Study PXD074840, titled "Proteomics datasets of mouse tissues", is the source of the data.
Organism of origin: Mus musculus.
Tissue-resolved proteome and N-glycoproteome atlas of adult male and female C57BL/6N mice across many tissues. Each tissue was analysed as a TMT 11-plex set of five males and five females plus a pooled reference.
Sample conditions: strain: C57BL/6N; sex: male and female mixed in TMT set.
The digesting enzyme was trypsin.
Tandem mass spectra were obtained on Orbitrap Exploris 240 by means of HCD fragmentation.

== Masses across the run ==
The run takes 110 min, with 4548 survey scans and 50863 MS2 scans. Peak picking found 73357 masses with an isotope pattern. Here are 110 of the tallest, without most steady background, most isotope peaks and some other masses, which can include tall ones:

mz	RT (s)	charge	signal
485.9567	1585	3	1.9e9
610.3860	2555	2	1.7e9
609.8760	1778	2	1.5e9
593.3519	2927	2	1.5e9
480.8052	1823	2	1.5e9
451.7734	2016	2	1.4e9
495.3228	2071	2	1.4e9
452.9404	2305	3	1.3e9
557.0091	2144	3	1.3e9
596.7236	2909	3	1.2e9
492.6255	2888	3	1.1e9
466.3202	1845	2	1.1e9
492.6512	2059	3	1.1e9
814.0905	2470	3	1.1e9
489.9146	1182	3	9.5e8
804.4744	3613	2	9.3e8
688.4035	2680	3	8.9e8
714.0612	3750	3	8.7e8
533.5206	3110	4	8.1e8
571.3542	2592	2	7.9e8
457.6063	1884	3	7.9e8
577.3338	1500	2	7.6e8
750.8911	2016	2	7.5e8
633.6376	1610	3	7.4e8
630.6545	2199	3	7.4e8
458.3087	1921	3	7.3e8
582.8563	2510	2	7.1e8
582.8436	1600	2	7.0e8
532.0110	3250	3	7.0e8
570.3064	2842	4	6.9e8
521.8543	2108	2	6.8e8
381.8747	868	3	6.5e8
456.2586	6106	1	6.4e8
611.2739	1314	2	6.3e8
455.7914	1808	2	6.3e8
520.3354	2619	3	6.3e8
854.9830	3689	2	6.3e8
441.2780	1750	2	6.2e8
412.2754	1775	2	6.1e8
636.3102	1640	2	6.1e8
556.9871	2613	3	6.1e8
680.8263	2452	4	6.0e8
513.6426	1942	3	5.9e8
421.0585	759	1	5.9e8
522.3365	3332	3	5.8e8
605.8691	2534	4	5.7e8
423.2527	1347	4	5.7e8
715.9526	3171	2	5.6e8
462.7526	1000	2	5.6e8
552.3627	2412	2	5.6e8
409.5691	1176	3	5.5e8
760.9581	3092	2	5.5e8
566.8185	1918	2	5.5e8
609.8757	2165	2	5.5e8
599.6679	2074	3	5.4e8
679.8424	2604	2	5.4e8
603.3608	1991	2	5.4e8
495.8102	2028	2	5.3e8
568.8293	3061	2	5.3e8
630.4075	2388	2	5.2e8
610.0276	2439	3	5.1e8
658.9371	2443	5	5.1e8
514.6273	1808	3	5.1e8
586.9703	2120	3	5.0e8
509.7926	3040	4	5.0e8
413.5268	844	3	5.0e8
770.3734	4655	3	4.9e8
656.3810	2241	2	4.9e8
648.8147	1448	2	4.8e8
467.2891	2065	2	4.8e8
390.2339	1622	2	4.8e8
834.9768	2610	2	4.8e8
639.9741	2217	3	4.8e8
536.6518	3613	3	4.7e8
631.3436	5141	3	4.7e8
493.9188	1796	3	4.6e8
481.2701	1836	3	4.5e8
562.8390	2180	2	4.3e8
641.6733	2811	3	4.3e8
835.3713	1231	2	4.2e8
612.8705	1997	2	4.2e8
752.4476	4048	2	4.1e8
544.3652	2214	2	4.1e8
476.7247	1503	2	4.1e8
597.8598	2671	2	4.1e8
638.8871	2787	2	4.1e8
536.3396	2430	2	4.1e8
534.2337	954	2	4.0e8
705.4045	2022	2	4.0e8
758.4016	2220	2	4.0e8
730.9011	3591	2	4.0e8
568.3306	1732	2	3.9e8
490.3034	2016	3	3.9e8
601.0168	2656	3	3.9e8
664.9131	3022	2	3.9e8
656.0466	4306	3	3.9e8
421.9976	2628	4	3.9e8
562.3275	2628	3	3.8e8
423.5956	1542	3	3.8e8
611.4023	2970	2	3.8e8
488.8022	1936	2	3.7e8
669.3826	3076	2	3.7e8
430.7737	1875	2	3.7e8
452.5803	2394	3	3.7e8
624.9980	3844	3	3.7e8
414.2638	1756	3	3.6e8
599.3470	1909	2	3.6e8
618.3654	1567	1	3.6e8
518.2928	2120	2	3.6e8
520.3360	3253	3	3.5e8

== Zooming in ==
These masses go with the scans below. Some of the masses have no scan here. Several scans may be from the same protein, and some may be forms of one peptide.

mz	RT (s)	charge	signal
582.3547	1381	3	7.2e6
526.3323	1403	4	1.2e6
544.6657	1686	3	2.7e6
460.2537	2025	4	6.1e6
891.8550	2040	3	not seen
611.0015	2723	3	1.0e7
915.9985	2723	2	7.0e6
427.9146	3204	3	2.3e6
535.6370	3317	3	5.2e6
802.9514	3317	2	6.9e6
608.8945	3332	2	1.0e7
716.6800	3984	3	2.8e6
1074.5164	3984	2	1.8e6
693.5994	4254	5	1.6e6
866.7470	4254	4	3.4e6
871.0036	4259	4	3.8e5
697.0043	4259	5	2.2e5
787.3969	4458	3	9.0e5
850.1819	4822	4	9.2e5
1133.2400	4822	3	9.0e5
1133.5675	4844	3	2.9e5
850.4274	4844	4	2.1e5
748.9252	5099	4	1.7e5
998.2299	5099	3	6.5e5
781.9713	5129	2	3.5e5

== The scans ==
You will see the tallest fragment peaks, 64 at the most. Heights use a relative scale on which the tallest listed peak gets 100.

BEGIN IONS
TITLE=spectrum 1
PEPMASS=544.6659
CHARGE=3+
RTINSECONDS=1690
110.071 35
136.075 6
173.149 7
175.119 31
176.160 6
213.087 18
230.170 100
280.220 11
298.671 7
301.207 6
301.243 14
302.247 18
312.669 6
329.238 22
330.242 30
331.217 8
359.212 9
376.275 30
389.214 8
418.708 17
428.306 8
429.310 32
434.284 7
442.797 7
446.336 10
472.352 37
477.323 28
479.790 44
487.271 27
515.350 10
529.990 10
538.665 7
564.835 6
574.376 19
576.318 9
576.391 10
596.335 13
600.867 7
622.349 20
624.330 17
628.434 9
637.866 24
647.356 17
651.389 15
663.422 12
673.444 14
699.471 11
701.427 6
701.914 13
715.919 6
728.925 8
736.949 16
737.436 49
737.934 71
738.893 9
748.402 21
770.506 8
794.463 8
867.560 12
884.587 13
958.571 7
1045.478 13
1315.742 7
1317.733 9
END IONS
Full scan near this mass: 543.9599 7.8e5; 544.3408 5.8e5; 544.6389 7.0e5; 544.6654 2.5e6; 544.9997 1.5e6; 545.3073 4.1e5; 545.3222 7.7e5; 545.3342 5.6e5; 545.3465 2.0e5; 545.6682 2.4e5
Peak labels: 376.275 y1 +K[+229.1629], 884.587 y6, 442.797 y6^2+, 600.867 y10^2+, 651.389 y11^2+ +T, 331.217 b1 +[+229.1629]-T, 576.318 b4 +TSG, 647.356 b5 +A, 748.402 b6 +T, 515.350 y2-NH3, 628.434 y3-NH3, 699.471 y4-NH3, 770.506 y5-NH3, 867.560 y6-NH3, 434.284 y6-NH3^2+, 538.665 prec-H2O^3+, 230.170 intact tag
Top hit: [+229.1629]-TTSGATPAAIRK[+229.1629]
Estimated confidence: 0.99
Likely interfering peptide: [+229.1629]-EQHPDMSVTK[+229.1629] [z=3] - 477.323 y2, 487.271 b2, 576.391 y3, 624.330 b3, 663.422 y4, 794.463 y5

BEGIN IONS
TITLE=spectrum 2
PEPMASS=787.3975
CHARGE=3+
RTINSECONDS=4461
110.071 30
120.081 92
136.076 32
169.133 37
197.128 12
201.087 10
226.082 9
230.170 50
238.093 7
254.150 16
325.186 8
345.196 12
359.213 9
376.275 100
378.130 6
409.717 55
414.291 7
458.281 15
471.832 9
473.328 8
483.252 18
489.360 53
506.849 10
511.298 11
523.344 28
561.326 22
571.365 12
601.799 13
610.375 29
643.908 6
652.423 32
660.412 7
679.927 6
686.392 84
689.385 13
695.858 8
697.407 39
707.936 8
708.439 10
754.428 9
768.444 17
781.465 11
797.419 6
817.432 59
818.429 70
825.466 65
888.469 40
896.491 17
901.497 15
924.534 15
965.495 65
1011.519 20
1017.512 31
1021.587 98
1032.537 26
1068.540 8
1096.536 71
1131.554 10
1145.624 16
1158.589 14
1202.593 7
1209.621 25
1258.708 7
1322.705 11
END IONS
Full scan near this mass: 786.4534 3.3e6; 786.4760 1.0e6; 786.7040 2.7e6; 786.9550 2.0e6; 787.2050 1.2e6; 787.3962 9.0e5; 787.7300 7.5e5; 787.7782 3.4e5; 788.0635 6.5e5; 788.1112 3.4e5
Peak labels: 376.275 y1 +K[+229.1629], 489.360 y2 +L, 652.423 y3 +Y, 781.465 y4 +E, 896.491 y5 +D, 1011.519 y6 +D, 1158.589 y7 +F, 359.213 b1 +[+229.1629]-E, 458.281 b2 +V, 571.365 b3 +L, 686.392 b4 +D, 817.432 b5 +M, 888.469 b6 +A, 1017.512 b7 +E, 1131.554 b8 +N, 1202.593 b9 +A, 378.130 internal FDD, 120.081 immonium F, 136.076 immonium Y, 230.170 intact tag
Top hit: [+229.1629]-EVLDMAENAFDDEYLK[+229.1629]
Estimated confidence: 0.99

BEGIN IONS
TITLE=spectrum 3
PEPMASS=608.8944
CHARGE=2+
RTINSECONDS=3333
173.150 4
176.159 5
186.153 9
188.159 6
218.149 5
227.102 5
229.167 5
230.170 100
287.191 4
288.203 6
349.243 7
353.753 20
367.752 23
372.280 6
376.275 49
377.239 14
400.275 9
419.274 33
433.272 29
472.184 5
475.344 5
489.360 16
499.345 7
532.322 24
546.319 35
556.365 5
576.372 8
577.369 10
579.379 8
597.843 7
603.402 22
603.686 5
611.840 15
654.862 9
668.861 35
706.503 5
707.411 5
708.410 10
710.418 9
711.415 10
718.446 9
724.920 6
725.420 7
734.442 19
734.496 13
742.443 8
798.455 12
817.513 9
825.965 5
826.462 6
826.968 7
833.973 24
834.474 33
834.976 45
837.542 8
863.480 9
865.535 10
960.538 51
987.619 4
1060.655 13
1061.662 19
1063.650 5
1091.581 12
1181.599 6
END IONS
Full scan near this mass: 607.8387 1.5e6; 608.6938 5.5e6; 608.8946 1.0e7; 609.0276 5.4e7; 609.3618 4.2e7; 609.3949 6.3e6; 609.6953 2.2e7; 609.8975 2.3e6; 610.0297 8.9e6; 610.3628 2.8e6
Peak labels: 376.275 y1 +K[+229.1629], 475.344 y2 +V, 718.446 y4 +GW, 817.513 y5 +V, 287.191 b1 +[+229.1629]-G, 400.275 b2 +L, 499.345 b3 +V, 556.365 b4 +G, 742.443 b5 +W, 372.280 a2, 230.170 intact tag
Top hit: [+229.1629]-GLVGWVK[+229.1629]
Estimated confidence: 0.90
Likely interfering peptide: [+229.1629]-FK[+229.1629]MPEMNIK[+229.1629] [z=3] - 489.360 y2, 603.402 y3, 734.442 y4, 734.496 b2, 863.480 y5, 865.535 b3, 960.538 y6, 1091.581 y7

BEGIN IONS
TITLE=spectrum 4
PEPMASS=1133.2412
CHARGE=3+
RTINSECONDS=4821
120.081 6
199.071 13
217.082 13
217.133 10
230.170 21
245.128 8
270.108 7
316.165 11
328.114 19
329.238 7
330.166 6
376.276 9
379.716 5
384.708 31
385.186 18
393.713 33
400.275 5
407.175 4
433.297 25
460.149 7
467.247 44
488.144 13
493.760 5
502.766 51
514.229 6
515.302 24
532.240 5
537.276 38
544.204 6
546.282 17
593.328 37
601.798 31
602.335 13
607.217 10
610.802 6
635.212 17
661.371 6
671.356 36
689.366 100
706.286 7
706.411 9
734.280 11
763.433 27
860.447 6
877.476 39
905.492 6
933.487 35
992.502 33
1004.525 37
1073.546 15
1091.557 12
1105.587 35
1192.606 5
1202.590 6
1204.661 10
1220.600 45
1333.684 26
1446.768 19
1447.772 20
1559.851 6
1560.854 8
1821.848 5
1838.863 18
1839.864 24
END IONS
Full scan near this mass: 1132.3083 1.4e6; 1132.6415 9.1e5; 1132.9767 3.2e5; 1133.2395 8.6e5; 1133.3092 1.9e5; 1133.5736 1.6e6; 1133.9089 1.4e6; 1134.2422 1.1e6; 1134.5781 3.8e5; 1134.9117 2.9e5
Peak labels: 376.276 y1 +K[+229.1629], 433.297 y2 +G, 593.328 y3 +C[+57.0215], 706.411 y4 +L, 763.433 y5 +G, 877.476 y6 +N, 992.502 y7 +D, 1105.587 y8 +L, 1204.661 y9 +V, 1838.863 y14, 329.238 b1 +[+229.1629]-V, 400.275 b2 +A, 515.302 b3 +D, 602.335 b4 +S, 689.366 b5 +S, 933.487 b7 +PF, 1004.525 b8 +A, 1091.557 b9 +S, 1220.600 b10 +E, 1333.684 b11 +L, 1446.768 b12 +L, 1559.851 b13 +I, 860.447 y6-NH3, 1821.848 y14-NH3, 671.356 b5-H2O, 1073.546 b9-H2O, 1202.590 b10-H2O, 661.371 a5, 905.492 a7, 1192.606 a10, 199.071 internal SE-H2O, 217.082 internal SE, 217.133 internal PF-CO, 245.128 internal PF, 316.165 internal PFA, 328.114 internal PDD, 330.166 internal SEL, 407.175 internal C[+57.0215]FV, 488.144 internal PDDC[+57.0215], 532.240 internal PFASE, 635.212 internal PDDC[+57.0215]F, 734.280 internal PDDC[+57.0215]FV, 120.081 immonium F, 230.170 intact tag, 1447.772 b12 M+1, 1560.854 b13 M+1, 1839.864 y14 M+1
Top hit: [+229.1629]-VADSSPFASELLIPDDC[+57.0215]FVLDNGLC[+57.0215]GK[+229.1629]
Estimated confidence: 0.99

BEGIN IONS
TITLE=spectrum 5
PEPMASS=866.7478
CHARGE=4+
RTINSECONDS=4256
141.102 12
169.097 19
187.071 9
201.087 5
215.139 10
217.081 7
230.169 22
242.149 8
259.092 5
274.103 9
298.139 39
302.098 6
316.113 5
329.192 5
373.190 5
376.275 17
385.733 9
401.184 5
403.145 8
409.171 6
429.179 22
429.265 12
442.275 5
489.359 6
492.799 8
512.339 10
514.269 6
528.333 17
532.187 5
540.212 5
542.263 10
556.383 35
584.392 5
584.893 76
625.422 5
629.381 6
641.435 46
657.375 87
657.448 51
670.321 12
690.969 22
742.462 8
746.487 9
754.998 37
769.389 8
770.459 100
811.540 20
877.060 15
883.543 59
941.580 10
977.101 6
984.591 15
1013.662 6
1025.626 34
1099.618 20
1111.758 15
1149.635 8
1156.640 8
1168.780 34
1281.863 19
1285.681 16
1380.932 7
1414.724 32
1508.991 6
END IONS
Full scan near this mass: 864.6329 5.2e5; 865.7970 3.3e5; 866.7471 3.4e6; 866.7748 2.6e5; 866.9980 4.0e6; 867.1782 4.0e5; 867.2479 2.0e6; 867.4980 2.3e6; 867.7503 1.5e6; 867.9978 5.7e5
Peak labels: 376.275 y1 +K[+229.1629], 489.359 y2 +L, 657.448 y4 +PA, 1111.758 y6 +PK[+229.1629], 556.383 y6^2+, 1168.780 y7 +G, 584.893 y7^2+, 1281.863 y8 +L, 641.435 y8^2+, 1380.932 y9 +V, 690.969 y9^2+, 1508.991 y10 +Q, 754.998 y10^2+, 811.540 y11^2+ +I, 877.060 y12^2+ +M, 941.580 y13^2+ +E, 977.101 y14^2+ +A, 1025.626 y15^2+ +P, 429.265 b2 +[+229.1629]-AQ, 528.333 b3 +V, 657.375 b4 +E, 770.459 b5 +I, 883.543 b6 +I, 984.591 b7 +T, 1099.618 b8 +D, 1156.640 b9 +G, 1285.681 b10 +E, 1414.724 b11 +E, 746.487 y10-NH3^2+, 629.381 a4, 742.462 a5, 141.102 internal PA-CO, 169.097 internal PA, 187.071 internal GE, 201.087 internal AE, 215.139 internal IT, 217.081 internal TD, 242.149 internal IQ, 259.092 internal EE, 274.103 internal TDG, 298.139 internal EPA, 302.098 internal DGE, 316.113 internal GEE, 373.190 internal MIQ, 403.145 internal TDGE, 429.179 internal PAEM, 512.339 internal GPK[+229.1629], 542.263 internal PAEMI, 625.422 internal LGPK[+229.1629], 670.321 internal PAEMIQ, 230.169 intact tag
Top hit: [+229.1629]-AQVEIITDGEEPAEMIQVLGPK[+229.1629]PALK[+229.1629]
Estimated confidence: 0.99

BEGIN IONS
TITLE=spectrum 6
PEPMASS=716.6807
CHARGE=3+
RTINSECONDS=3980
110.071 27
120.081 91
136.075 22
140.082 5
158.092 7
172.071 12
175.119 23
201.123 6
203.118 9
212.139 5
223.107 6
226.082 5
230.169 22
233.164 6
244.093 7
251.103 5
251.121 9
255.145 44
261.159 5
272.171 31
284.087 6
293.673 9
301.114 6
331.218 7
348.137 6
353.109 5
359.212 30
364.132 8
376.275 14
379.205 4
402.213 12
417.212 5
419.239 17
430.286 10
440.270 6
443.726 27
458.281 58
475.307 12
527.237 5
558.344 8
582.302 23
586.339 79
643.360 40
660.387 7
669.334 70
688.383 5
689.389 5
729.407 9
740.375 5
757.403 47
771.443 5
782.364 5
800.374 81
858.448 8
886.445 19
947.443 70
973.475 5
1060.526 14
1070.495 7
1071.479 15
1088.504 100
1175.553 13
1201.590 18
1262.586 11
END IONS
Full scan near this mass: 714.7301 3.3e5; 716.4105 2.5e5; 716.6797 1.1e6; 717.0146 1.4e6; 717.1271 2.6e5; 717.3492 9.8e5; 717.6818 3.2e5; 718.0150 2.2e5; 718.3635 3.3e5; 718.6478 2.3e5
Peak labels: 175.119 y1 +R, 272.171 y2 +P, 419.239 y3 +F, 582.302 y4 +Y, 669.334 y5 +S, 800.374 y6 +M, 947.443 y7 +F, 1060.526 y8 +L, 1175.553 y9 +D, 1262.586 y10 +S, 359.212 b1 +[+229.1629]-E, 458.281 b2 +V, 586.339 b3 +Q, 643.360 b4 +G, 757.403 b5 +N, 886.445 b6 +E, 973.475 b7 +S, 1088.504 b8 +D, 1201.590 b9 +L, 158.092 y1-NH3, 255.145 y2-NH3, 402.213 y3-NH3, 782.364 y6-H2O, 440.270 b2-H2O, 740.375 b5-NH3, 1070.495 b8-H2O, 1071.479 b8-NH3, 331.218 a1, 430.286 a2, 558.344 a3, 729.407 a5, 858.448 a6, 172.071 internal GN, 223.107 internal SY-CO, 226.082 internal NE-H2O, 233.164 internal LF-CO, 244.093 internal NE, 251.103 internal SY, 261.159 internal LF, 301.114 internal GNE, 120.081 immonium F, 136.075 immonium Y, 230.169 intact tag
Top hit: [+229.1629]-EVQGNESDLFMSYFPR
Estimated confidence: 0.99

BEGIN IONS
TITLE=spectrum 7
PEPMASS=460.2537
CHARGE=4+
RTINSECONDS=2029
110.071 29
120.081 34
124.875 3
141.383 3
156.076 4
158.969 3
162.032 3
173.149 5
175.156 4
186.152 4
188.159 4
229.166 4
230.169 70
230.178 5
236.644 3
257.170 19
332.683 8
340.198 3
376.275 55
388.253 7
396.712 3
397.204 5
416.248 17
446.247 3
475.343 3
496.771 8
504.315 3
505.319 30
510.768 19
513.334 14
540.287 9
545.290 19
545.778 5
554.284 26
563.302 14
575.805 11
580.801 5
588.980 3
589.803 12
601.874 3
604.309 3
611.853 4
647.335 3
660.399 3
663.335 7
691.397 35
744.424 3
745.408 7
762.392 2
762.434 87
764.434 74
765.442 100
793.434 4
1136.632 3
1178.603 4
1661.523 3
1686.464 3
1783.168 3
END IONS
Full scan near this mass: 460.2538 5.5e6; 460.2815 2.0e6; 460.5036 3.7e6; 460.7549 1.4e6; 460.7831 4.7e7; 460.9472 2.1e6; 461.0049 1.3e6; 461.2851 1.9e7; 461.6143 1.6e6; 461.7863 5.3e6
Peak labels: 376.275 y1 +K[+229.1629], 513.334 y2 +H, 257.170 y2^2+, 660.399 y3 +F, 396.712 b5^2+, 446.247 b6^2+ +V, 510.768 b7^2+ +E, 554.284 b8^2+ +S, 1178.603 b9 +A, 589.803 b9^2+, 663.335 b10^2+ +F, 580.801 b9-H2O^2+, 110.071 immonium H, 120.081 immonium F, 230.169 intact tag
Top hit: [+229.1629]-YREGGVESAFHK[+229.1629]
Estimated confidence: 0.99

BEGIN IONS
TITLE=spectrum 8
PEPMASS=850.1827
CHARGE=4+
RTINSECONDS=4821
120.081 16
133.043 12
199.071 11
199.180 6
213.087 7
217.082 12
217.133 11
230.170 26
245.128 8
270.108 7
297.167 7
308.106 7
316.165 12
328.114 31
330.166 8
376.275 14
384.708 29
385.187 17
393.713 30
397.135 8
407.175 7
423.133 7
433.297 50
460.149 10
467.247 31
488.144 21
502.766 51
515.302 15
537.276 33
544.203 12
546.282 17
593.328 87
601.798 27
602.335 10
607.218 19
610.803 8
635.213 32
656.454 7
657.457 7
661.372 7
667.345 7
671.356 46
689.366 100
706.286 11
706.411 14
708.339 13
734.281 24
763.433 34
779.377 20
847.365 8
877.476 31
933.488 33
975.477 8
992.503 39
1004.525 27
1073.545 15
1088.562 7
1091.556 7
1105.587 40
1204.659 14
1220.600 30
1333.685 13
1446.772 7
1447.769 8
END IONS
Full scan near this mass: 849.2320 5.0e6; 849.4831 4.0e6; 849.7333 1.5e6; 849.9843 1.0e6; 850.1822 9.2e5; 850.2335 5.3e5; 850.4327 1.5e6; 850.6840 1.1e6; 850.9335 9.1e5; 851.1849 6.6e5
The same neutral mass as scan 4, at another charge and at about the same time. The peaks in common include scan 4's y2, y3, y4, y5, y6, y7, y8 and y9.
Peak labels: 376.275 y1 +K[+229.1629], 433.297 y2 +G, 593.328 y3 +C[+57.0215], 297.167 y3^2+, 706.411 y4 +L, 763.433 y5 +G, 877.476 y6 +N, 992.503 y7 +D, 1105.587 y8 +L, 1204.659 y9 +V, 515.302 b3 +[+229.1629]-VAD, 602.335 b4 +S, 689.366 b5 +S, 933.488 b7 +PF, 1004.525 b8 +A, 1091.556 b9 +S, 1220.600 b10 +E, 1333.685 b11 +L, 1446.772 b12 +L, 975.477 y7-NH3, 1088.562 y8-NH3, 671.356 b5-H2O, 1073.545 b9-H2O, 661.372 a5, 199.071 internal SE-H2O, 213.087 internal PD, 217.082 internal SE, 217.133 internal PF-CO, 245.128 internal PF, 308.106 internal C[+57.0215]F, 316.165 internal PFA, 328.114 internal PDD, 330.166 internal SEL, 407.175 internal C[+57.0215]FV, 423.133 internal DC[+57.0215]F, 488.144 internal PDDC[+57.0215], 635.213 internal PDDC[+57.0215]F, 734.281 internal PDDC[+57.0215]FV, 120.081 immonium F, 133.043 immonium C(cam), 230.170 intact tag, 1447.769 b12 M+1
Top hit: [+229.1629]-VADSSPFASELLIPDDC[+57.0215]FVLDNGLC[+57.0215]GK[+229.1629]
Estimated confidence: 0.99

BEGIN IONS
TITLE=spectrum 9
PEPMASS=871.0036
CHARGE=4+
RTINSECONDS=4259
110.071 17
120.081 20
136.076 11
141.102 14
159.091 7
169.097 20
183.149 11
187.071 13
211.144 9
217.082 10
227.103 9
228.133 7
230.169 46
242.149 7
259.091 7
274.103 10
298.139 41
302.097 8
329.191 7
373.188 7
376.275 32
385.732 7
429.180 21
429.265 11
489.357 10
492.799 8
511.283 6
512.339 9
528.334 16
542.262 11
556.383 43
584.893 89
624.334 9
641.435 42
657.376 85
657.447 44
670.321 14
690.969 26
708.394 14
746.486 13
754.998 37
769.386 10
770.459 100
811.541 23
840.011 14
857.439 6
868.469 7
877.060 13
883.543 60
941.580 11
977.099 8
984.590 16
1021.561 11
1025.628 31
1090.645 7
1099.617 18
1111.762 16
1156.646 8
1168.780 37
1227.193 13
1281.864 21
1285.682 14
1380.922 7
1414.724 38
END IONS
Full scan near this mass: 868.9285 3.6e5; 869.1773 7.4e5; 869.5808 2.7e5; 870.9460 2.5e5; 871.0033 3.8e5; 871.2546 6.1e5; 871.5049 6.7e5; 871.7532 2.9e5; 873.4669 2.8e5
Peak labels: 376.275 y1 +K[+229.1629], 489.357 y2 +L, 657.447 y4 +PA, 1111.762 y6 +PK[+229.1629], 556.383 y6^2+, 1168.780 y7 +G, 584.893 y7^2+, 1281.864 y8 +L, 641.435 y8^2+, 1380.922 y9 +V, 690.969 y9^2+, 754.998 y10^2+ +Q, 811.541 y11^2+ +I, 877.060 y12^2+ +M, 941.580 y13^2+ +E, 977.099 y14^2+ +A, 429.265 b2 +[+229.1629]-AQ, 528.334 b3 +V, 657.376 b4 +E, 770.459 b5 +I, 883.543 b6 +I, 984.590 b7 +T, 1099.617 b8 +D, 1156.646 b9 +G, 1285.682 b10 +E, 1414.724 b11 +E, 746.486 y10-NH3^2+, 141.102 internal PA-CO, 169.097 internal PA, 187.071 internal GE, 217.082 internal TD, 228.133 internal QV, 242.149 internal IQ, 259.091 internal EE, 274.103 internal TDG, 302.097 internal DGE, 373.188 internal MIQ, 512.339 internal GPK[+229.1629], 230.169 intact tag
Top hit: [+229.1629]-AQVEIITDGEEP[+15.9949]AEMIQVLGPK[+229.1629]PALK[+229.1629] selected as M+1
Estimated confidence: 0.90

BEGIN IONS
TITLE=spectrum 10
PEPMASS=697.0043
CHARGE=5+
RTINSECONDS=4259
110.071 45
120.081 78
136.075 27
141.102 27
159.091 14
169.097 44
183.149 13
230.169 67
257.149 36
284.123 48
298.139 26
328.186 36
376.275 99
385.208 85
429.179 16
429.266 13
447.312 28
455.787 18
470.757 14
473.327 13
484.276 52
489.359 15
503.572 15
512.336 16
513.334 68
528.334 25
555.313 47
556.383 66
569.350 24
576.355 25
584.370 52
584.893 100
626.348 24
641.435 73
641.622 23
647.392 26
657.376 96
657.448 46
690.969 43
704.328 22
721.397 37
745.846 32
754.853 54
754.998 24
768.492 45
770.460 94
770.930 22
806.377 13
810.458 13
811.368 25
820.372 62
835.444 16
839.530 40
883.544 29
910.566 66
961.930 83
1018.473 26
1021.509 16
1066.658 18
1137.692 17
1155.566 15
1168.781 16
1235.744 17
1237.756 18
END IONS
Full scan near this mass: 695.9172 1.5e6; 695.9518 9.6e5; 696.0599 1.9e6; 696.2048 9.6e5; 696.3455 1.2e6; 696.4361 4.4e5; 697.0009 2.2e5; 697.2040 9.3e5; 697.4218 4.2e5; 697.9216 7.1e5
Peak labels: 376.275 y1 +K[+229.1629], 489.359 y2 +L, 657.448 y4 +PA, 556.383 y6^2+ +PK[+229.1629], 1168.781 y7 +G, 584.893 y7^2+, 641.435 y8^2+ +L, 690.969 y9^2+ +V, 754.998 y10^2+ +Q, 429.266 b2 +[+229.1629]-AQ, 528.334 b3 +V, 657.376 b4 +E, 770.460 b5 +I, 883.544 b6 +I, 298.139 internal EPA, 512.336 internal GPK[+229.1629], 230.169 intact tag, 513.334 internal GPK[+229.1629] M+1
Top hit: [+229.1629]-AQVEIITDGEEPAEM[+15.9949]IQVLGPK[+229.1629]PALK[+229.1629] selected as M+1
Estimated confidence: 0.65
Other possibilities: [+229.1629]-AQVEIITDGEEP[+15.9949]AEMIQVLGPK[+229.1629]PALK[+229.1629] selected as M+1 (0.20)
The doubt is over which residue is modified.

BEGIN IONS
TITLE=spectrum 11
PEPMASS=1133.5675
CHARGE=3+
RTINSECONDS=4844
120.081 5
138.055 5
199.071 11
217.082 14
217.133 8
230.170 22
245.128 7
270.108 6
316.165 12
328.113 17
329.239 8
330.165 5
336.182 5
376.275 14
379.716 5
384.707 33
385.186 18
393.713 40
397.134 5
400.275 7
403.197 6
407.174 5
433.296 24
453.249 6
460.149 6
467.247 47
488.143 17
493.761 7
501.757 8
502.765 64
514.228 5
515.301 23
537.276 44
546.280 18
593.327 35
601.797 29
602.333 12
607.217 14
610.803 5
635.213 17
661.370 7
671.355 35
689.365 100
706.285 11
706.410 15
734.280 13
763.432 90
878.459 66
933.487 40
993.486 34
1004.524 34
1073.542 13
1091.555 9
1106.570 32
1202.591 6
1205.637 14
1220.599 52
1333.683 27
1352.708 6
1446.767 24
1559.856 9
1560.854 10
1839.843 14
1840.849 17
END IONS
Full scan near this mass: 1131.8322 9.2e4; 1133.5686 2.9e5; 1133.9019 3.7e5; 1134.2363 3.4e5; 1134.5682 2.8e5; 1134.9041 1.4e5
Against scan 4, this peptide measures about 0.98 Da heavier. Shared peaks include that scan's b11, b12, b13, y1, y2, y3, y4 and y5. Shifted by that mass: scan 4's y6 to 878.459, y7 to 993.486, y8 to 1106.570, y9 to 1205.637, y14 to 1839.843.
Peak labels: 376.275 y1 +K[+229.1629], 433.296 y2 +G, 593.327 y3 +C[+57.0215], 706.410 y4 +L, 763.432 y5 +G, 878.459 y6 +N[+0.9840], 993.486 y7 +D, 1106.570 y8 +L, 1205.637 y9 +V, 1352.708 y10 +F, 1839.843 y14, 329.239 b1 +[+229.1629]-V, 400.275 b2 +A, 515.301 b3 +D, 602.333 b4 +S, 689.365 b5 +S, 933.487 b7 +PF, 1004.524 b8 +A, 1091.555 b9 +S, 1220.599 b10 +E, 1333.683 b11 +L, 1446.767 b12 +L, 1559.856 b13 +I, 671.355 b5-H2O, 1073.542 b9-H2O, 1202.591 b10-H2O, 661.370 a5, 199.071 internal SE-H2O, 217.082 internal SE, 217.133 internal PF-CO, 245.128 internal PF, 316.165 internal PFA, 328.113 internal PDD, 330.165 internal SEL, 403.197 internal SPFA, 407.174 internal C[+57.0215]FV, 488.143 internal PDDC[+57.0215], 635.213 internal PDDC[+57.0215]F, 734.280 internal PDDC[+57.0215]FV, 120.081 immonium F, 230.170 intact tag, 1560.854 b13 M+1, 1840.849 y14 M+1
Top hit: [+229.1629]-VADSSPFASELLIPDDC[+57.0215]FVLDN[+0.9840]GLC[+57.0215]GK[+229.1629]
Estimated confidence: 0.99

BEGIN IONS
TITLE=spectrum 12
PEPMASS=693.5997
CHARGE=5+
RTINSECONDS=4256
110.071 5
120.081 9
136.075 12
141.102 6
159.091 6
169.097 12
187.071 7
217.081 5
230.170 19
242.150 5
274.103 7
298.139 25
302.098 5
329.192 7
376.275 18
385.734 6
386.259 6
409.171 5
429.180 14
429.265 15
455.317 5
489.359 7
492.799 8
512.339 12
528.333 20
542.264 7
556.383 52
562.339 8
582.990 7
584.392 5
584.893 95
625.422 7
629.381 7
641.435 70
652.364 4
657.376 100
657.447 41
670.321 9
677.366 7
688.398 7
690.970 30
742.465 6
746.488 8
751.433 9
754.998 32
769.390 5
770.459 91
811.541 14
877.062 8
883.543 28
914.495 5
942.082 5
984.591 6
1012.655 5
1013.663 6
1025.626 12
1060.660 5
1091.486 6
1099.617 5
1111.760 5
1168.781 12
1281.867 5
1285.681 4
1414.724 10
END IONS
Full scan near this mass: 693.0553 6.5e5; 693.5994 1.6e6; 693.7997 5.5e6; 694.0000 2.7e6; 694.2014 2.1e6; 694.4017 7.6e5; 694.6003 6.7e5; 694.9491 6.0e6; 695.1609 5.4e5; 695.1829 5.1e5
Same neutral mass as scan 5, at another charge and at about the same time. Recurring here: scan 5's y7^2+, y8, y8^2+, y9^2+, y10^2+, y11^2+, y12^2+ and y15^2+.
Peak labels: 376.275 y1 +K[+229.1629], 489.359 y2 +L, 657.447 y4 +PA, 1111.760 y6 +PK[+229.1629], 556.383 y6^2+, 1168.781 y7 +G, 584.893 y7^2+, 1281.867 y8 +L, 641.435 y8^2+, 690.970 y9^2+ +V, 754.998 y10^2+ +Q, 811.541 y11^2+ +I, 877.062 y12^2+ +M, 1025.626 y15^2+ +PAE, 429.265 b2 +[+229.1629]-AQ, 528.333 b3 +V, 657.376 b4 +E, 770.459 b5 +I, 883.543 b6 +I, 984.591 b7 +T, 1099.617 b8 +D, 1285.681 b10 +GE, 1414.724 b11 +E, 746.488 y10-NH3^2+, 629.381 a4, 742.465 a5, 141.102 internal PA-CO, 169.097 internal PA, 187.071 internal GE, 217.081 internal TD, 242.150 internal IQ, 274.103 internal TDG, 298.139 internal EPA, 302.098 internal DGE, 429.180 internal PAEM, 455.317 internal PK[+229.1629], 512.339 internal GPK[+229.1629], 542.264 internal PAEMI, 625.422 internal LGPK[+229.1629], 670.321 internal PAEMIQ, 230.170 intact tag
Top hit: [+229.1629]-AQVEIITDGEEPAEMIQVLGPK[+229.1629]PALK[+229.1629]
Estimated confidence: 0.99

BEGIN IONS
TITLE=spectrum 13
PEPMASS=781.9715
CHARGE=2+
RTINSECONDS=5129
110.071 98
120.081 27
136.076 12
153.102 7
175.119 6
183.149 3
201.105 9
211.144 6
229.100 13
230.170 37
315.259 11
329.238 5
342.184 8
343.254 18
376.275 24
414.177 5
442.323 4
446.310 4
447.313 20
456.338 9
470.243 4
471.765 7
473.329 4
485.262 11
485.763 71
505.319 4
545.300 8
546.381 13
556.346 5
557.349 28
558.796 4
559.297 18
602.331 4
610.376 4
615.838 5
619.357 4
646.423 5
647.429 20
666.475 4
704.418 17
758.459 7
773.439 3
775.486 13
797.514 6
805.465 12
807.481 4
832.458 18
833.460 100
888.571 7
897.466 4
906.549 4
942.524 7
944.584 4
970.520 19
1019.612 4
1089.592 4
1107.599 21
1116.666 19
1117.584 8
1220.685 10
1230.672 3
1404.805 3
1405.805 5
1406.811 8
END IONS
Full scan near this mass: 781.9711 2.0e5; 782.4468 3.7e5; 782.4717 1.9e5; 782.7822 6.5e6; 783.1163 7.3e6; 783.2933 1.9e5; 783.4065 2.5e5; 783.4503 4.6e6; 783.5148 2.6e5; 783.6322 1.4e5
Peak labels: 175.119 y1 +R, 619.357 y5, 897.466 y7 +MF, 1107.599 y9 +PI, 1220.685 y10 +L, 343.254 b1 +[+229.1629]-I, 456.338 b2 +L, 666.475 b4 +PI, 797.514 b5 +M, 944.584 b6 +F, 602.331 y5-NH3, 315.259 a1, 120.081 immonium F, 136.076 immonium Y, 230.170 intact tag
Top hit: [+229.1629]-ILPIMFPALYR
Estimated confidence: 0.99
Likely interfering peptide: [+229.1629]-VLDFEHFLPMLQTVAK[+229.1629] [z=3] - 376.275 y1, 442.323 b2, 447.313 y2, 546.381 y3, 557.349 b3, 647.429 y4, 704.418 b4, 775.486 y5, 833.460 b5, 888.571 y6, 970.520 b6, 1019.612 y7, 1116.666 y8, 1117.584 b7, 1230.672 b8

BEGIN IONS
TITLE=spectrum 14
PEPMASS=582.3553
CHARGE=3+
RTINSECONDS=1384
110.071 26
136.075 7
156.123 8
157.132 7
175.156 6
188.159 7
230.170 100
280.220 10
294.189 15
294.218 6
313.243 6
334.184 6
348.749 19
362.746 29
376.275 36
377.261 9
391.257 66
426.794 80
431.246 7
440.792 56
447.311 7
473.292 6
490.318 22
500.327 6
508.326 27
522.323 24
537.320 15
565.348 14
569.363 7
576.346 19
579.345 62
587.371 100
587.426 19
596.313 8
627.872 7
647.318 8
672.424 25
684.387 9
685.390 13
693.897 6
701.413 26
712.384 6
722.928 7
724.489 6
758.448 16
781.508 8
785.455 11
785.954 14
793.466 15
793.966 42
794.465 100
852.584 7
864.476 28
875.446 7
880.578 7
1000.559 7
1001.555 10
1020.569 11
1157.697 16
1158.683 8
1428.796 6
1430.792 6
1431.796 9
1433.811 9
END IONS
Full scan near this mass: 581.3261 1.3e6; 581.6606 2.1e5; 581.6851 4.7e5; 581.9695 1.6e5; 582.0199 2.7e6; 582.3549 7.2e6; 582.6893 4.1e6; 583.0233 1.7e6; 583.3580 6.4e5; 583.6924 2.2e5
Peak labels: 376.275 y1 +K[+229.1629], 490.318 y2 +N, 587.371 y3 +P, 294.189 y3^2+, 701.413 y4 +N, 864.476 y5 +Y, 1020.569 y7 +GV, 587.426 b1 +[+229.1629]-K[+229.1629], 294.218 b1^2+, 724.489 b2 +H, 362.746 b2^2+, 781.508 b3 +G, 391.257 b3^2+, 880.578 b4 +V, 440.792 b4^2+, 522.323 b5^2+ +Y, 579.345 b6^2+ +N, 627.872 b7^2+ +P, 473.292 y2-NH3, 569.363 y3-H2O, 684.387 y4-NH3, 852.584 a4, 576.346 prec-NH3^3+, 110.071 immonium H, 136.075 immonium Y, 230.170 intact tag, 685.390 y4-NH3 M+1
Top hit: [+229.1629]-K[+229.1629]HGVYNPNK[+229.1629] selected as M+1
Estimated confidence: 0.90

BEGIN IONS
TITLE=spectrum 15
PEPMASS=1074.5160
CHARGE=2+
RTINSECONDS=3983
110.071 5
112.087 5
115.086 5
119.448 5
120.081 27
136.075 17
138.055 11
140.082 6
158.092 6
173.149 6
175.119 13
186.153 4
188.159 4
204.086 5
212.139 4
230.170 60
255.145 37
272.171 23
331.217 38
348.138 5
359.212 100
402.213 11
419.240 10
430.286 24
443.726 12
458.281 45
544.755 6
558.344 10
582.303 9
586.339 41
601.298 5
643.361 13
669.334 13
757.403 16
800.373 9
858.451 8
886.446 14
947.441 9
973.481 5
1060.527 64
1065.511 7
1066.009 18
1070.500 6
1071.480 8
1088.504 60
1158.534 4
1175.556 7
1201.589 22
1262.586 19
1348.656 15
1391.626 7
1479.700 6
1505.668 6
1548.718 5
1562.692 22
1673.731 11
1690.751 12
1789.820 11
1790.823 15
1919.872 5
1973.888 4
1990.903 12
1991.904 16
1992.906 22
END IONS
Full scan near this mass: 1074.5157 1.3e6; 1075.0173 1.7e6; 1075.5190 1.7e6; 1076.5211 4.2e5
The same neutral mass as scan 6, in a different charge state and at about the same time. The peaks in common include that scan's y3, y4, y5, y6, y7, y8, y9 and y10.
Peak labels: 175.119 y1 +R, 272.171 y2 +P, 419.240 y3 +F, 582.303 y4 +Y, 669.334 y5 +S, 800.373 y6 +M, 947.441 y7 +F, 1060.527 y8 +L, 1175.556 y9 +D, 1262.586 y10 +S, 1391.626 y11 +E, 1505.668 y12 +N, 1562.692 y13 +G, 1690.751 y14 +Q, 1789.820 y15 +V, 359.212 b1 +[+229.1629]-E, 458.281 b2 +V, 586.339 b3 +Q, 643.361 b4 +G, 757.403 b5 +N, 886.446 b6 +E, 973.481 b7 +S, 1088.504 b8 +D, 1201.589 b9 +L, 1348.656 b10 +F, 1479.700 b11 +M, 158.092 y1-NH3, 255.145 y2-NH3, 402.213 y3-NH3, 1158.534 y9-NH3, 1673.731 y14-NH3, 1070.500 b8-H2O, 1071.480 b8-NH3, 1548.718 b12-H2O, 331.217 a1, 430.286 a2, 558.344 a3, 858.451 a6, 1065.511 prec-H2O^2+, 1066.009 prec-NH3^2+, 112.087 immonium R-NH3, 120.081 immonium F, 136.075 immonium Y, 230.170 intact tag, 1790.823 y15 M+1
Top hit: [+229.1629]-EVQGNESDLFMSYFPR
Estimated confidence: 0.99

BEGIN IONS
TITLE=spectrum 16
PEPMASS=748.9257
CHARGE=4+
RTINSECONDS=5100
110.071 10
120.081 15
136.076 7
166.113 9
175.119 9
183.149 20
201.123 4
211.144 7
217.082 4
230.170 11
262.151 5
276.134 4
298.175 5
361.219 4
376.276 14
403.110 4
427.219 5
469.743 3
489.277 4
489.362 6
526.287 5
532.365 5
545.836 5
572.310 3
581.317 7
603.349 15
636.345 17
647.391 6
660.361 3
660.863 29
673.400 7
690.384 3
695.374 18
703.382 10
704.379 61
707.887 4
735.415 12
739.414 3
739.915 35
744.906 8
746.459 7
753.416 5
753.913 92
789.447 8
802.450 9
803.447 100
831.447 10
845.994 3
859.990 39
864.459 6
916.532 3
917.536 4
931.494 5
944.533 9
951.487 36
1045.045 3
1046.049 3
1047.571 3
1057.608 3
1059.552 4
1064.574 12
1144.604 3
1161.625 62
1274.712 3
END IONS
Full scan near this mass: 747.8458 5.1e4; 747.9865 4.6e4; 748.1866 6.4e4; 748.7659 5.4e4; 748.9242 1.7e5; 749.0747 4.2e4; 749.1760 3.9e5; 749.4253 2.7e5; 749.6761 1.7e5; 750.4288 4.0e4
Peak labels: 175.119 y1 +R, 262.151 y2 +S, 361.219 y3 +V, 489.277 y4 +Q, 636.345 y5 +F, 735.415 y6 +V, 864.459 y7 +E, 951.487 y8 +S, 1064.574 y9 +L, 1161.625 y10 +P, 581.317 y10^2+, 1274.712 y11 +I, 545.836 b5^2+, 603.349 b6^2+ +D, 660.863 b7^2+ +D, 704.379 b8^2+ +S, 753.913 b9^2+ +V, 803.447 b10^2+ +V, 859.990 b11^2+ +L, 916.532 b12^2+ +I, 1144.604 y10-NH3, 572.310 y10-H2O^2+, 695.374 b8-H2O^2+, 744.906 b9-H2O^2+, 183.149 internal IP-CO, 201.123 internal LS, 211.144 internal IP, 217.082 internal SE, 276.134 internal FQ, 298.175 internal PLS, 427.219 internal PLSE, 526.287 internal PLSEV, 120.081 immonium F, 230.170 intact tag
Top hit: [+229.1629]-FLNK[+229.1629]EDDSVVLIPLSEVFQVSR
Estimated confidence: 0.99

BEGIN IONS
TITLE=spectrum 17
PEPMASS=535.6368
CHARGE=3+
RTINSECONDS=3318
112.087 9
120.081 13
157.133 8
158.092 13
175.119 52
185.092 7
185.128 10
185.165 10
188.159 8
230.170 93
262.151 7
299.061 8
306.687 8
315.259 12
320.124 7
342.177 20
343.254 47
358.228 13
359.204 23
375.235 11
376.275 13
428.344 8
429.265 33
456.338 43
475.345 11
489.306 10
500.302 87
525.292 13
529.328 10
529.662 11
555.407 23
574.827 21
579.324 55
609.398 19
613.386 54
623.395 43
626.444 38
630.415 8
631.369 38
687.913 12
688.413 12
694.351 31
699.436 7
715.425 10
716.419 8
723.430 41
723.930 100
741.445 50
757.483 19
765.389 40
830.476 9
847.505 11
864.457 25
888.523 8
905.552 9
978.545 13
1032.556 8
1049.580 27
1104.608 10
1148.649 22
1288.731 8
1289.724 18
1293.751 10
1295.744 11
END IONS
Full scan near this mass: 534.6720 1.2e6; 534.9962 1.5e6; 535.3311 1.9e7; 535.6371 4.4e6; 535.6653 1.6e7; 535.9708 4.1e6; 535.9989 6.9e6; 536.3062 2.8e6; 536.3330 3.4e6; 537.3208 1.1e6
Peak labels: 175.119 y1 +R, 262.151 y2 +S, 375.235 y3 +I, 579.324 y5 +GF, 694.351 y6 +D, 765.389 y7 +A, 864.457 y8 +V, 358.228 b1 +[+229.1629]-Q, 429.265 b2 +A, 500.302 b3 +A, 613.386 b4 +L, 741.445 b5 +Q, 158.092 y1-NH3, 723.430 b5-H2O, 320.124 internal DGF, 112.087 immonium R-NH3, 120.081 immonium F, 230.170 intact tag
Top hit: [+229.1629]-QAALQVADGFISR
Estimated confidence: 0.99
Likely interfering peptide: [+229.1629]-LIVAMMK[+229.1629]PSR [z=3] - 359.204 y3, 456.338 b2, 555.407 b3, 626.444 b4, 757.483 b5, 847.505 y5, 888.523 b6, 978.545 y6, 1049.580 y7, 1148.649 y8

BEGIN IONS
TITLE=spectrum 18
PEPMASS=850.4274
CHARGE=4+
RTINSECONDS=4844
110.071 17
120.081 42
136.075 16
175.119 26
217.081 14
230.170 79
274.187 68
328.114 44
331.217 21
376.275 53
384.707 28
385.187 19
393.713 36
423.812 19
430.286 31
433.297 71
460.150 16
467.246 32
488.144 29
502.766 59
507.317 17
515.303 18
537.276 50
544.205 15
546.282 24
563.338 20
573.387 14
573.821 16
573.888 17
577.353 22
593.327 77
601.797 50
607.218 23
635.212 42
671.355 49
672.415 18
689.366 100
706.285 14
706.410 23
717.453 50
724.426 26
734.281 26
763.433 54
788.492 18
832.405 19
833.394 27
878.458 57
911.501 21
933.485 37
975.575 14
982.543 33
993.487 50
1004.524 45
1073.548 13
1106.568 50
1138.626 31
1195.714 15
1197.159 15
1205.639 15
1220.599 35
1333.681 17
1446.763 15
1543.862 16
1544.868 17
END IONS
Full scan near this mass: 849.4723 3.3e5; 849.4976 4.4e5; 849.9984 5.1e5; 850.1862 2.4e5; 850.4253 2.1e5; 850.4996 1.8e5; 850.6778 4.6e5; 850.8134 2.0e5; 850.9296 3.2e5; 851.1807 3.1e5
The same neutral mass as scan 11, at another charge and at about the same time. Shared peaks include that scan's y2, y3, y4, y5, y6, y7, y8 and y9.
Peak labels: 376.275 y1 +K[+229.1629], 433.297 y2 +G, 593.327 y3 +C[+57.0215], 706.410 y4 +L, 763.433 y5 +G, 878.458 y6 +N[+0.9840], 993.487 y7 +D, 1106.568 y8 +L, 1205.639 y9 +V, 515.303 b3 +[+229.1629]-VAD, 689.366 b5 +SS, 933.485 b7 +PF, 1004.524 b8 +A, 1220.599 b10 +SE, 1333.681 b11 +L, 1446.763 b12 +L, 671.355 b5-H2O, 1073.548 b9-H2O, 217.081 internal SE, 328.114 internal PDD, 488.144 internal PDDC[+57.0215], 635.212 internal PDDC[+57.0215]F, 734.281 internal PDDC[+57.0215]FV, 120.081 immonium F, 230.170 intact tag
Top hit: [+229.1629]-VADSSPFASELLIPDDC[+57.0215]FVLDN[+0.9840]GLC[+57.0215]GK[+229.1629]
Estimated confidence: 0.99

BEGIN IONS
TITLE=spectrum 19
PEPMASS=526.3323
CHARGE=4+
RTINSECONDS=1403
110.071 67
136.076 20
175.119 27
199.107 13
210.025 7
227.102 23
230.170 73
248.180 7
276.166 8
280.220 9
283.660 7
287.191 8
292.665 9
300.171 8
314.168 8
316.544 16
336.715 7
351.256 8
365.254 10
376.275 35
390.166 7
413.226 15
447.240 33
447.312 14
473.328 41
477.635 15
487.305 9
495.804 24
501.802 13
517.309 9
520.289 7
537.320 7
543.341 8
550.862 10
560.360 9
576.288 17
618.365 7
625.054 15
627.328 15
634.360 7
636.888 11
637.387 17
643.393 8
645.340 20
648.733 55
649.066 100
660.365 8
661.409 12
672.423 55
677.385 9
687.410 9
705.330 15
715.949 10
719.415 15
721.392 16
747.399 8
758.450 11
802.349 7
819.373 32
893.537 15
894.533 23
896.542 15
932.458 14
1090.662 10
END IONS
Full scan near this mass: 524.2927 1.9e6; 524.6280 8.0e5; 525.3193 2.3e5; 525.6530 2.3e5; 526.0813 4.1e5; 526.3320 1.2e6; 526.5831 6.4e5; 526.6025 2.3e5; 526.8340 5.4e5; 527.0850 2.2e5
Peak labels: 376.275 y1 +K[+229.1629], 447.312 y2 +A, 672.423 y4 +PQ, 336.715 y4^2+, 550.862 y6^2+ +AK[+229.1629], 687.410 y9^2+ +SGE, 758.450 y11^2+ +AA, 365.254 b3^2+ +[+229.1629]-K[+229.1629]AA, 501.802 b6^2+ +SGE, 537.320 b7^2+ +A, 715.949 b8^2+ +K[+229.1629], 477.635 b8^3+, 230.170 intact tag
Top hit: [+229.1629]-K[+229.1629]AASGEAK[+229.1629]PQAK[+229.1629]
Estimated confidence: 0.99

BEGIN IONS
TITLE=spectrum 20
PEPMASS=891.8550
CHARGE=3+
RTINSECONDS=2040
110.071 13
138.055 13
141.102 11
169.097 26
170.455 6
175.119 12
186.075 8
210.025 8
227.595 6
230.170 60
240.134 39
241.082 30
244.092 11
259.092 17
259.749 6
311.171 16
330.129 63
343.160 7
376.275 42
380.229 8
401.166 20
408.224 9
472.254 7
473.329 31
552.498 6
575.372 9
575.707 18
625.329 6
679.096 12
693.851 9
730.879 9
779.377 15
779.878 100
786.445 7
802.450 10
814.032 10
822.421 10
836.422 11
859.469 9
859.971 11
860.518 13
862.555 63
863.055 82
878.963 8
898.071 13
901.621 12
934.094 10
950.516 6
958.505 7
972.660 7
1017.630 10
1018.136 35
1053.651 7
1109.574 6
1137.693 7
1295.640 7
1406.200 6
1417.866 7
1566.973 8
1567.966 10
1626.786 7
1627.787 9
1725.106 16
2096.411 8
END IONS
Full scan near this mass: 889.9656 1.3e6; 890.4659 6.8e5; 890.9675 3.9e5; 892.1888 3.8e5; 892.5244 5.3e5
Peak labels: 376.275 y1 +K[+229.1629], 901.621 y4 +PAK[+229.1629], 972.660 y5 +A, 814.032 y9^2+, 862.555 y10^2+ +P, 898.071 y11^2+ +A, 1017.630 y14^2+ +PAA, 259.092 b2 +[+42.0106]-SE, 330.129 b3 +A, 401.166 b4 +A, 241.082 b2-H2O, 240.134 internal AAP, 311.171 internal AAPA, 408.224 internal PAAPA, 230.170 intact tag, 863.055 y10^2+ M+1
Top hit: [+42.0106]-SEAAPAAPAAAPPAEK[+229.1629]APAK[+229.1629]K[+229.1629]
Estimated confidence: 0.99

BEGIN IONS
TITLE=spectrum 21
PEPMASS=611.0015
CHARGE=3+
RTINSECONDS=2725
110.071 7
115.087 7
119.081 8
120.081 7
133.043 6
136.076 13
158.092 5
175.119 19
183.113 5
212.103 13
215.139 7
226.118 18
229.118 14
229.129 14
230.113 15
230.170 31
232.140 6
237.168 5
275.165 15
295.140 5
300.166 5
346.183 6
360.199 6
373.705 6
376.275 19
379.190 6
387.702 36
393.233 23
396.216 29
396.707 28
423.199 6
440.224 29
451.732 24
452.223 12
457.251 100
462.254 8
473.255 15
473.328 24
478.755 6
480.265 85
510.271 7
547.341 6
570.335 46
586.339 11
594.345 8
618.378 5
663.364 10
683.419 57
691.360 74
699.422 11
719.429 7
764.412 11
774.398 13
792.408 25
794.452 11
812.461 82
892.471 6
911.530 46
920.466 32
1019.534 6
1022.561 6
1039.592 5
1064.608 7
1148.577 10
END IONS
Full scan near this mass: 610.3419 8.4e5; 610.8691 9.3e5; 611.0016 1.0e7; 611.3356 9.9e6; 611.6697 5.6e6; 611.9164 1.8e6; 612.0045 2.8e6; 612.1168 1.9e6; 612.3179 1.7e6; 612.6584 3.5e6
Peak labels: 175.119 y1 +R, 232.140 y2 +G, 360.199 y3 +Q, 457.251 y4 +P, 229.129 y4^2+, 570.335 y5 +L, 683.419 y6 +I, 812.461 y7 +E, 911.530 y8 +V, 1039.592 y9 +Q, 393.233 b1 +[+229.1629]-Y, 480.265 b2 +S, 691.360 b4 +PN, 792.408 b5 +T, 920.466 b6 +Q, 1019.534 b7 +V, 1148.577 b8 +E, 158.092 y1-NH3, 440.224 y4-NH3, 794.452 y7-H2O, 1022.561 y9-NH3, 462.254 b2-H2O, 774.398 b5-H2O, 663.364 a4, 764.412 a5, 892.471 a6, 212.103 internal PN, 226.118 internal PQ, 229.118 internal VE, 230.113 internal TQ, 136.076 immonium Y, 230.170 intact tag
Top hit: [+229.1629]-YSPNTQVEILPQGR
Estimated confidence: 0.99

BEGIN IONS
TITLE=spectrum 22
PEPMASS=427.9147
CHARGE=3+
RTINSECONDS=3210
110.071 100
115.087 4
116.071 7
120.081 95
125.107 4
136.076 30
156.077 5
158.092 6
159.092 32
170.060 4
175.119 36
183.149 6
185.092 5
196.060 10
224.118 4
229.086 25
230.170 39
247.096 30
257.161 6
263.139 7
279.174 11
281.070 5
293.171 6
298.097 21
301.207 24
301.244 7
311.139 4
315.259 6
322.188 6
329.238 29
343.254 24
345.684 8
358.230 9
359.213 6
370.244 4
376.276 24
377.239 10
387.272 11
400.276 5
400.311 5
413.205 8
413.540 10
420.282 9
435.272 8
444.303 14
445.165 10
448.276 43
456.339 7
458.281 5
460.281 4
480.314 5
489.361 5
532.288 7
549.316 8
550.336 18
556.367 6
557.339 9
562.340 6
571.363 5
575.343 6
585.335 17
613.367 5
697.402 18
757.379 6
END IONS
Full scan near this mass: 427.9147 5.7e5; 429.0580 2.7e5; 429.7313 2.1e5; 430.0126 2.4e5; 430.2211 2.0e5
Peak labels: 175.119 y1 +R, 387.272 y3 +LV, 550.336 y4 +Y, 697.402 y5 +F, 301.207 b1 +[+229.1629]-A, 448.276 b2 +F, 585.335 b3 +H, 293.171 b3^2+, 158.092 y1-NH3, 257.161 y2-NH3, 370.244 y3-NH3, 420.282 a2, 557.339 a3, 311.139 internal FY, 110.071 immonium H, 120.081 immonium F, 136.076 immonium Y, 230.170 intact tag
Top hit: [+229.1629]-AFHFYLVR
Estimated confidence: 0.99

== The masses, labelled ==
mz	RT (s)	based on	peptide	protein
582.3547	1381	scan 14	[+229.1629]-K[+229.1629]HGVYNPNK[+229.1629] selected as M+1	Mdh2
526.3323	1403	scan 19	[+229.1629]-K[+229.1629]AASGEAK[+229.1629]PQAK[+229.1629]	H1-2
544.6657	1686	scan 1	[+229.1629]-TTSGATPAAIRK[+229.1629]	a variant or close relative of Capg
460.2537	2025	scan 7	[+229.1629]-YREGGVESAFHK[+229.1629]	Capg
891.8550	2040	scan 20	[+42.0106]-SEAAPAAPAAAPPAEK[+229.1629]APAK[+229.1629]K[+229.1629]	H1-2
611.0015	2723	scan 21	[+229.1629]-YSPNTQVEILPQGR	Capg
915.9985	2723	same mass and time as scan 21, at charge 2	[+229.1629]-YSPNTQVEILPQGR	Capg
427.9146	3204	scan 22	[+229.1629]-AFHFYLVR	Art3
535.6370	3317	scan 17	[+229.1629]-QAALQVADGFISR	Capg
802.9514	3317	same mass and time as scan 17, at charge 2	[+229.1629]-QAALQVADGFISR	Capg
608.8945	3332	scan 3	[+229.1629]-GLVGWVK[+229.1629]	Acyp2
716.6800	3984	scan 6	[+229.1629]-EVQGNESDLFMSYFPR	Capg
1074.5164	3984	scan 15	[+229.1629]-EVQGNESDLFMSYFPR	Capg
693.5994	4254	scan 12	[+229.1629]-AQVEIITDGEEPAEMIQVLGPK[+229.1629]PALK[+229.1629]	Capg
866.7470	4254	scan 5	[+229.1629]-AQVEIITDGEEPAEMIQVLGPK[+229.1629]PALK[+229.1629]	Capg
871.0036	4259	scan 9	[+229.1629]-AQVEIITDGEEP[+15.9949]AEMIQVLGPK[+229.1629]PALK[+229.1629] selected as M+1	Capg
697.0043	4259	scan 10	[+229.1629]-AQVEIITDGEEPAEM[+15.9949]IQVLGPK[+229.1629]PALK[+229.1629] selected as M+1 (site uncertain)	Capg
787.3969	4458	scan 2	[+229.1629]-EVLDMAENAFDDEYLK[+229.1629]	Art3
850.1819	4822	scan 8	[+229.1629]-VADSSPFASELLIPDDC[+57.0215]FVLDNGLC[+57.0215]GK[+229.1629]	a variant or close relative of Capg
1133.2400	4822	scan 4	[+229.1629]-VADSSPFASELLIPDDC[+57.0215]FVLDNGLC[+57.0215]GK[+229.1629]	a variant or close relative of Capg
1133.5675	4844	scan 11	[+229.1629]-VADSSPFASELLIPDDC[+57.0215]FVLDN[+0.9840]GLC[+57.0215]GK[+229.1629]	a variant or close relative of Capg
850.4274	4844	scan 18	[+229.1629]-VADSSPFASELLIPDDC[+57.0215]FVLDN[+0.9840]GLC[+57.0215]GK[+229.1629]	a variant or close relative of Capg
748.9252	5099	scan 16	[+229.1629]-FLNK[+229.1629]EDDSVVLIPLSEVFQVSR	Art3
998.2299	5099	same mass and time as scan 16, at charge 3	[+229.1629]-FLNK[+229.1629]EDDSVVLIPLSEVFQVSR	Art3
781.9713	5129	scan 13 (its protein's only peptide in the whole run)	[+229.1629]-ILPIMFPALYR	Ppp2r5d (rests on one peptide)

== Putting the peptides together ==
- Scans 1, 4, 5, 6, 7, 8, 9, 10, 11, 12, 15, 17, 18 and 21: 7 peptides of Macrophage-capping protein (Capg, P24452) or of its close relatives.
- Scans 2, 16 and 22: 3 peptides of Ecto-ADP-ribosyltransferase 3 (Art3, Q8R2G4). These scans cover residues 27-42, 137-144 and 213-234 of its 371 residues.
- Scans 19 and 20: 2 peptides of Histone H1.2 (H1-2, P15864). These scans cover residues 2-22 and 110-121 of its 212 residues.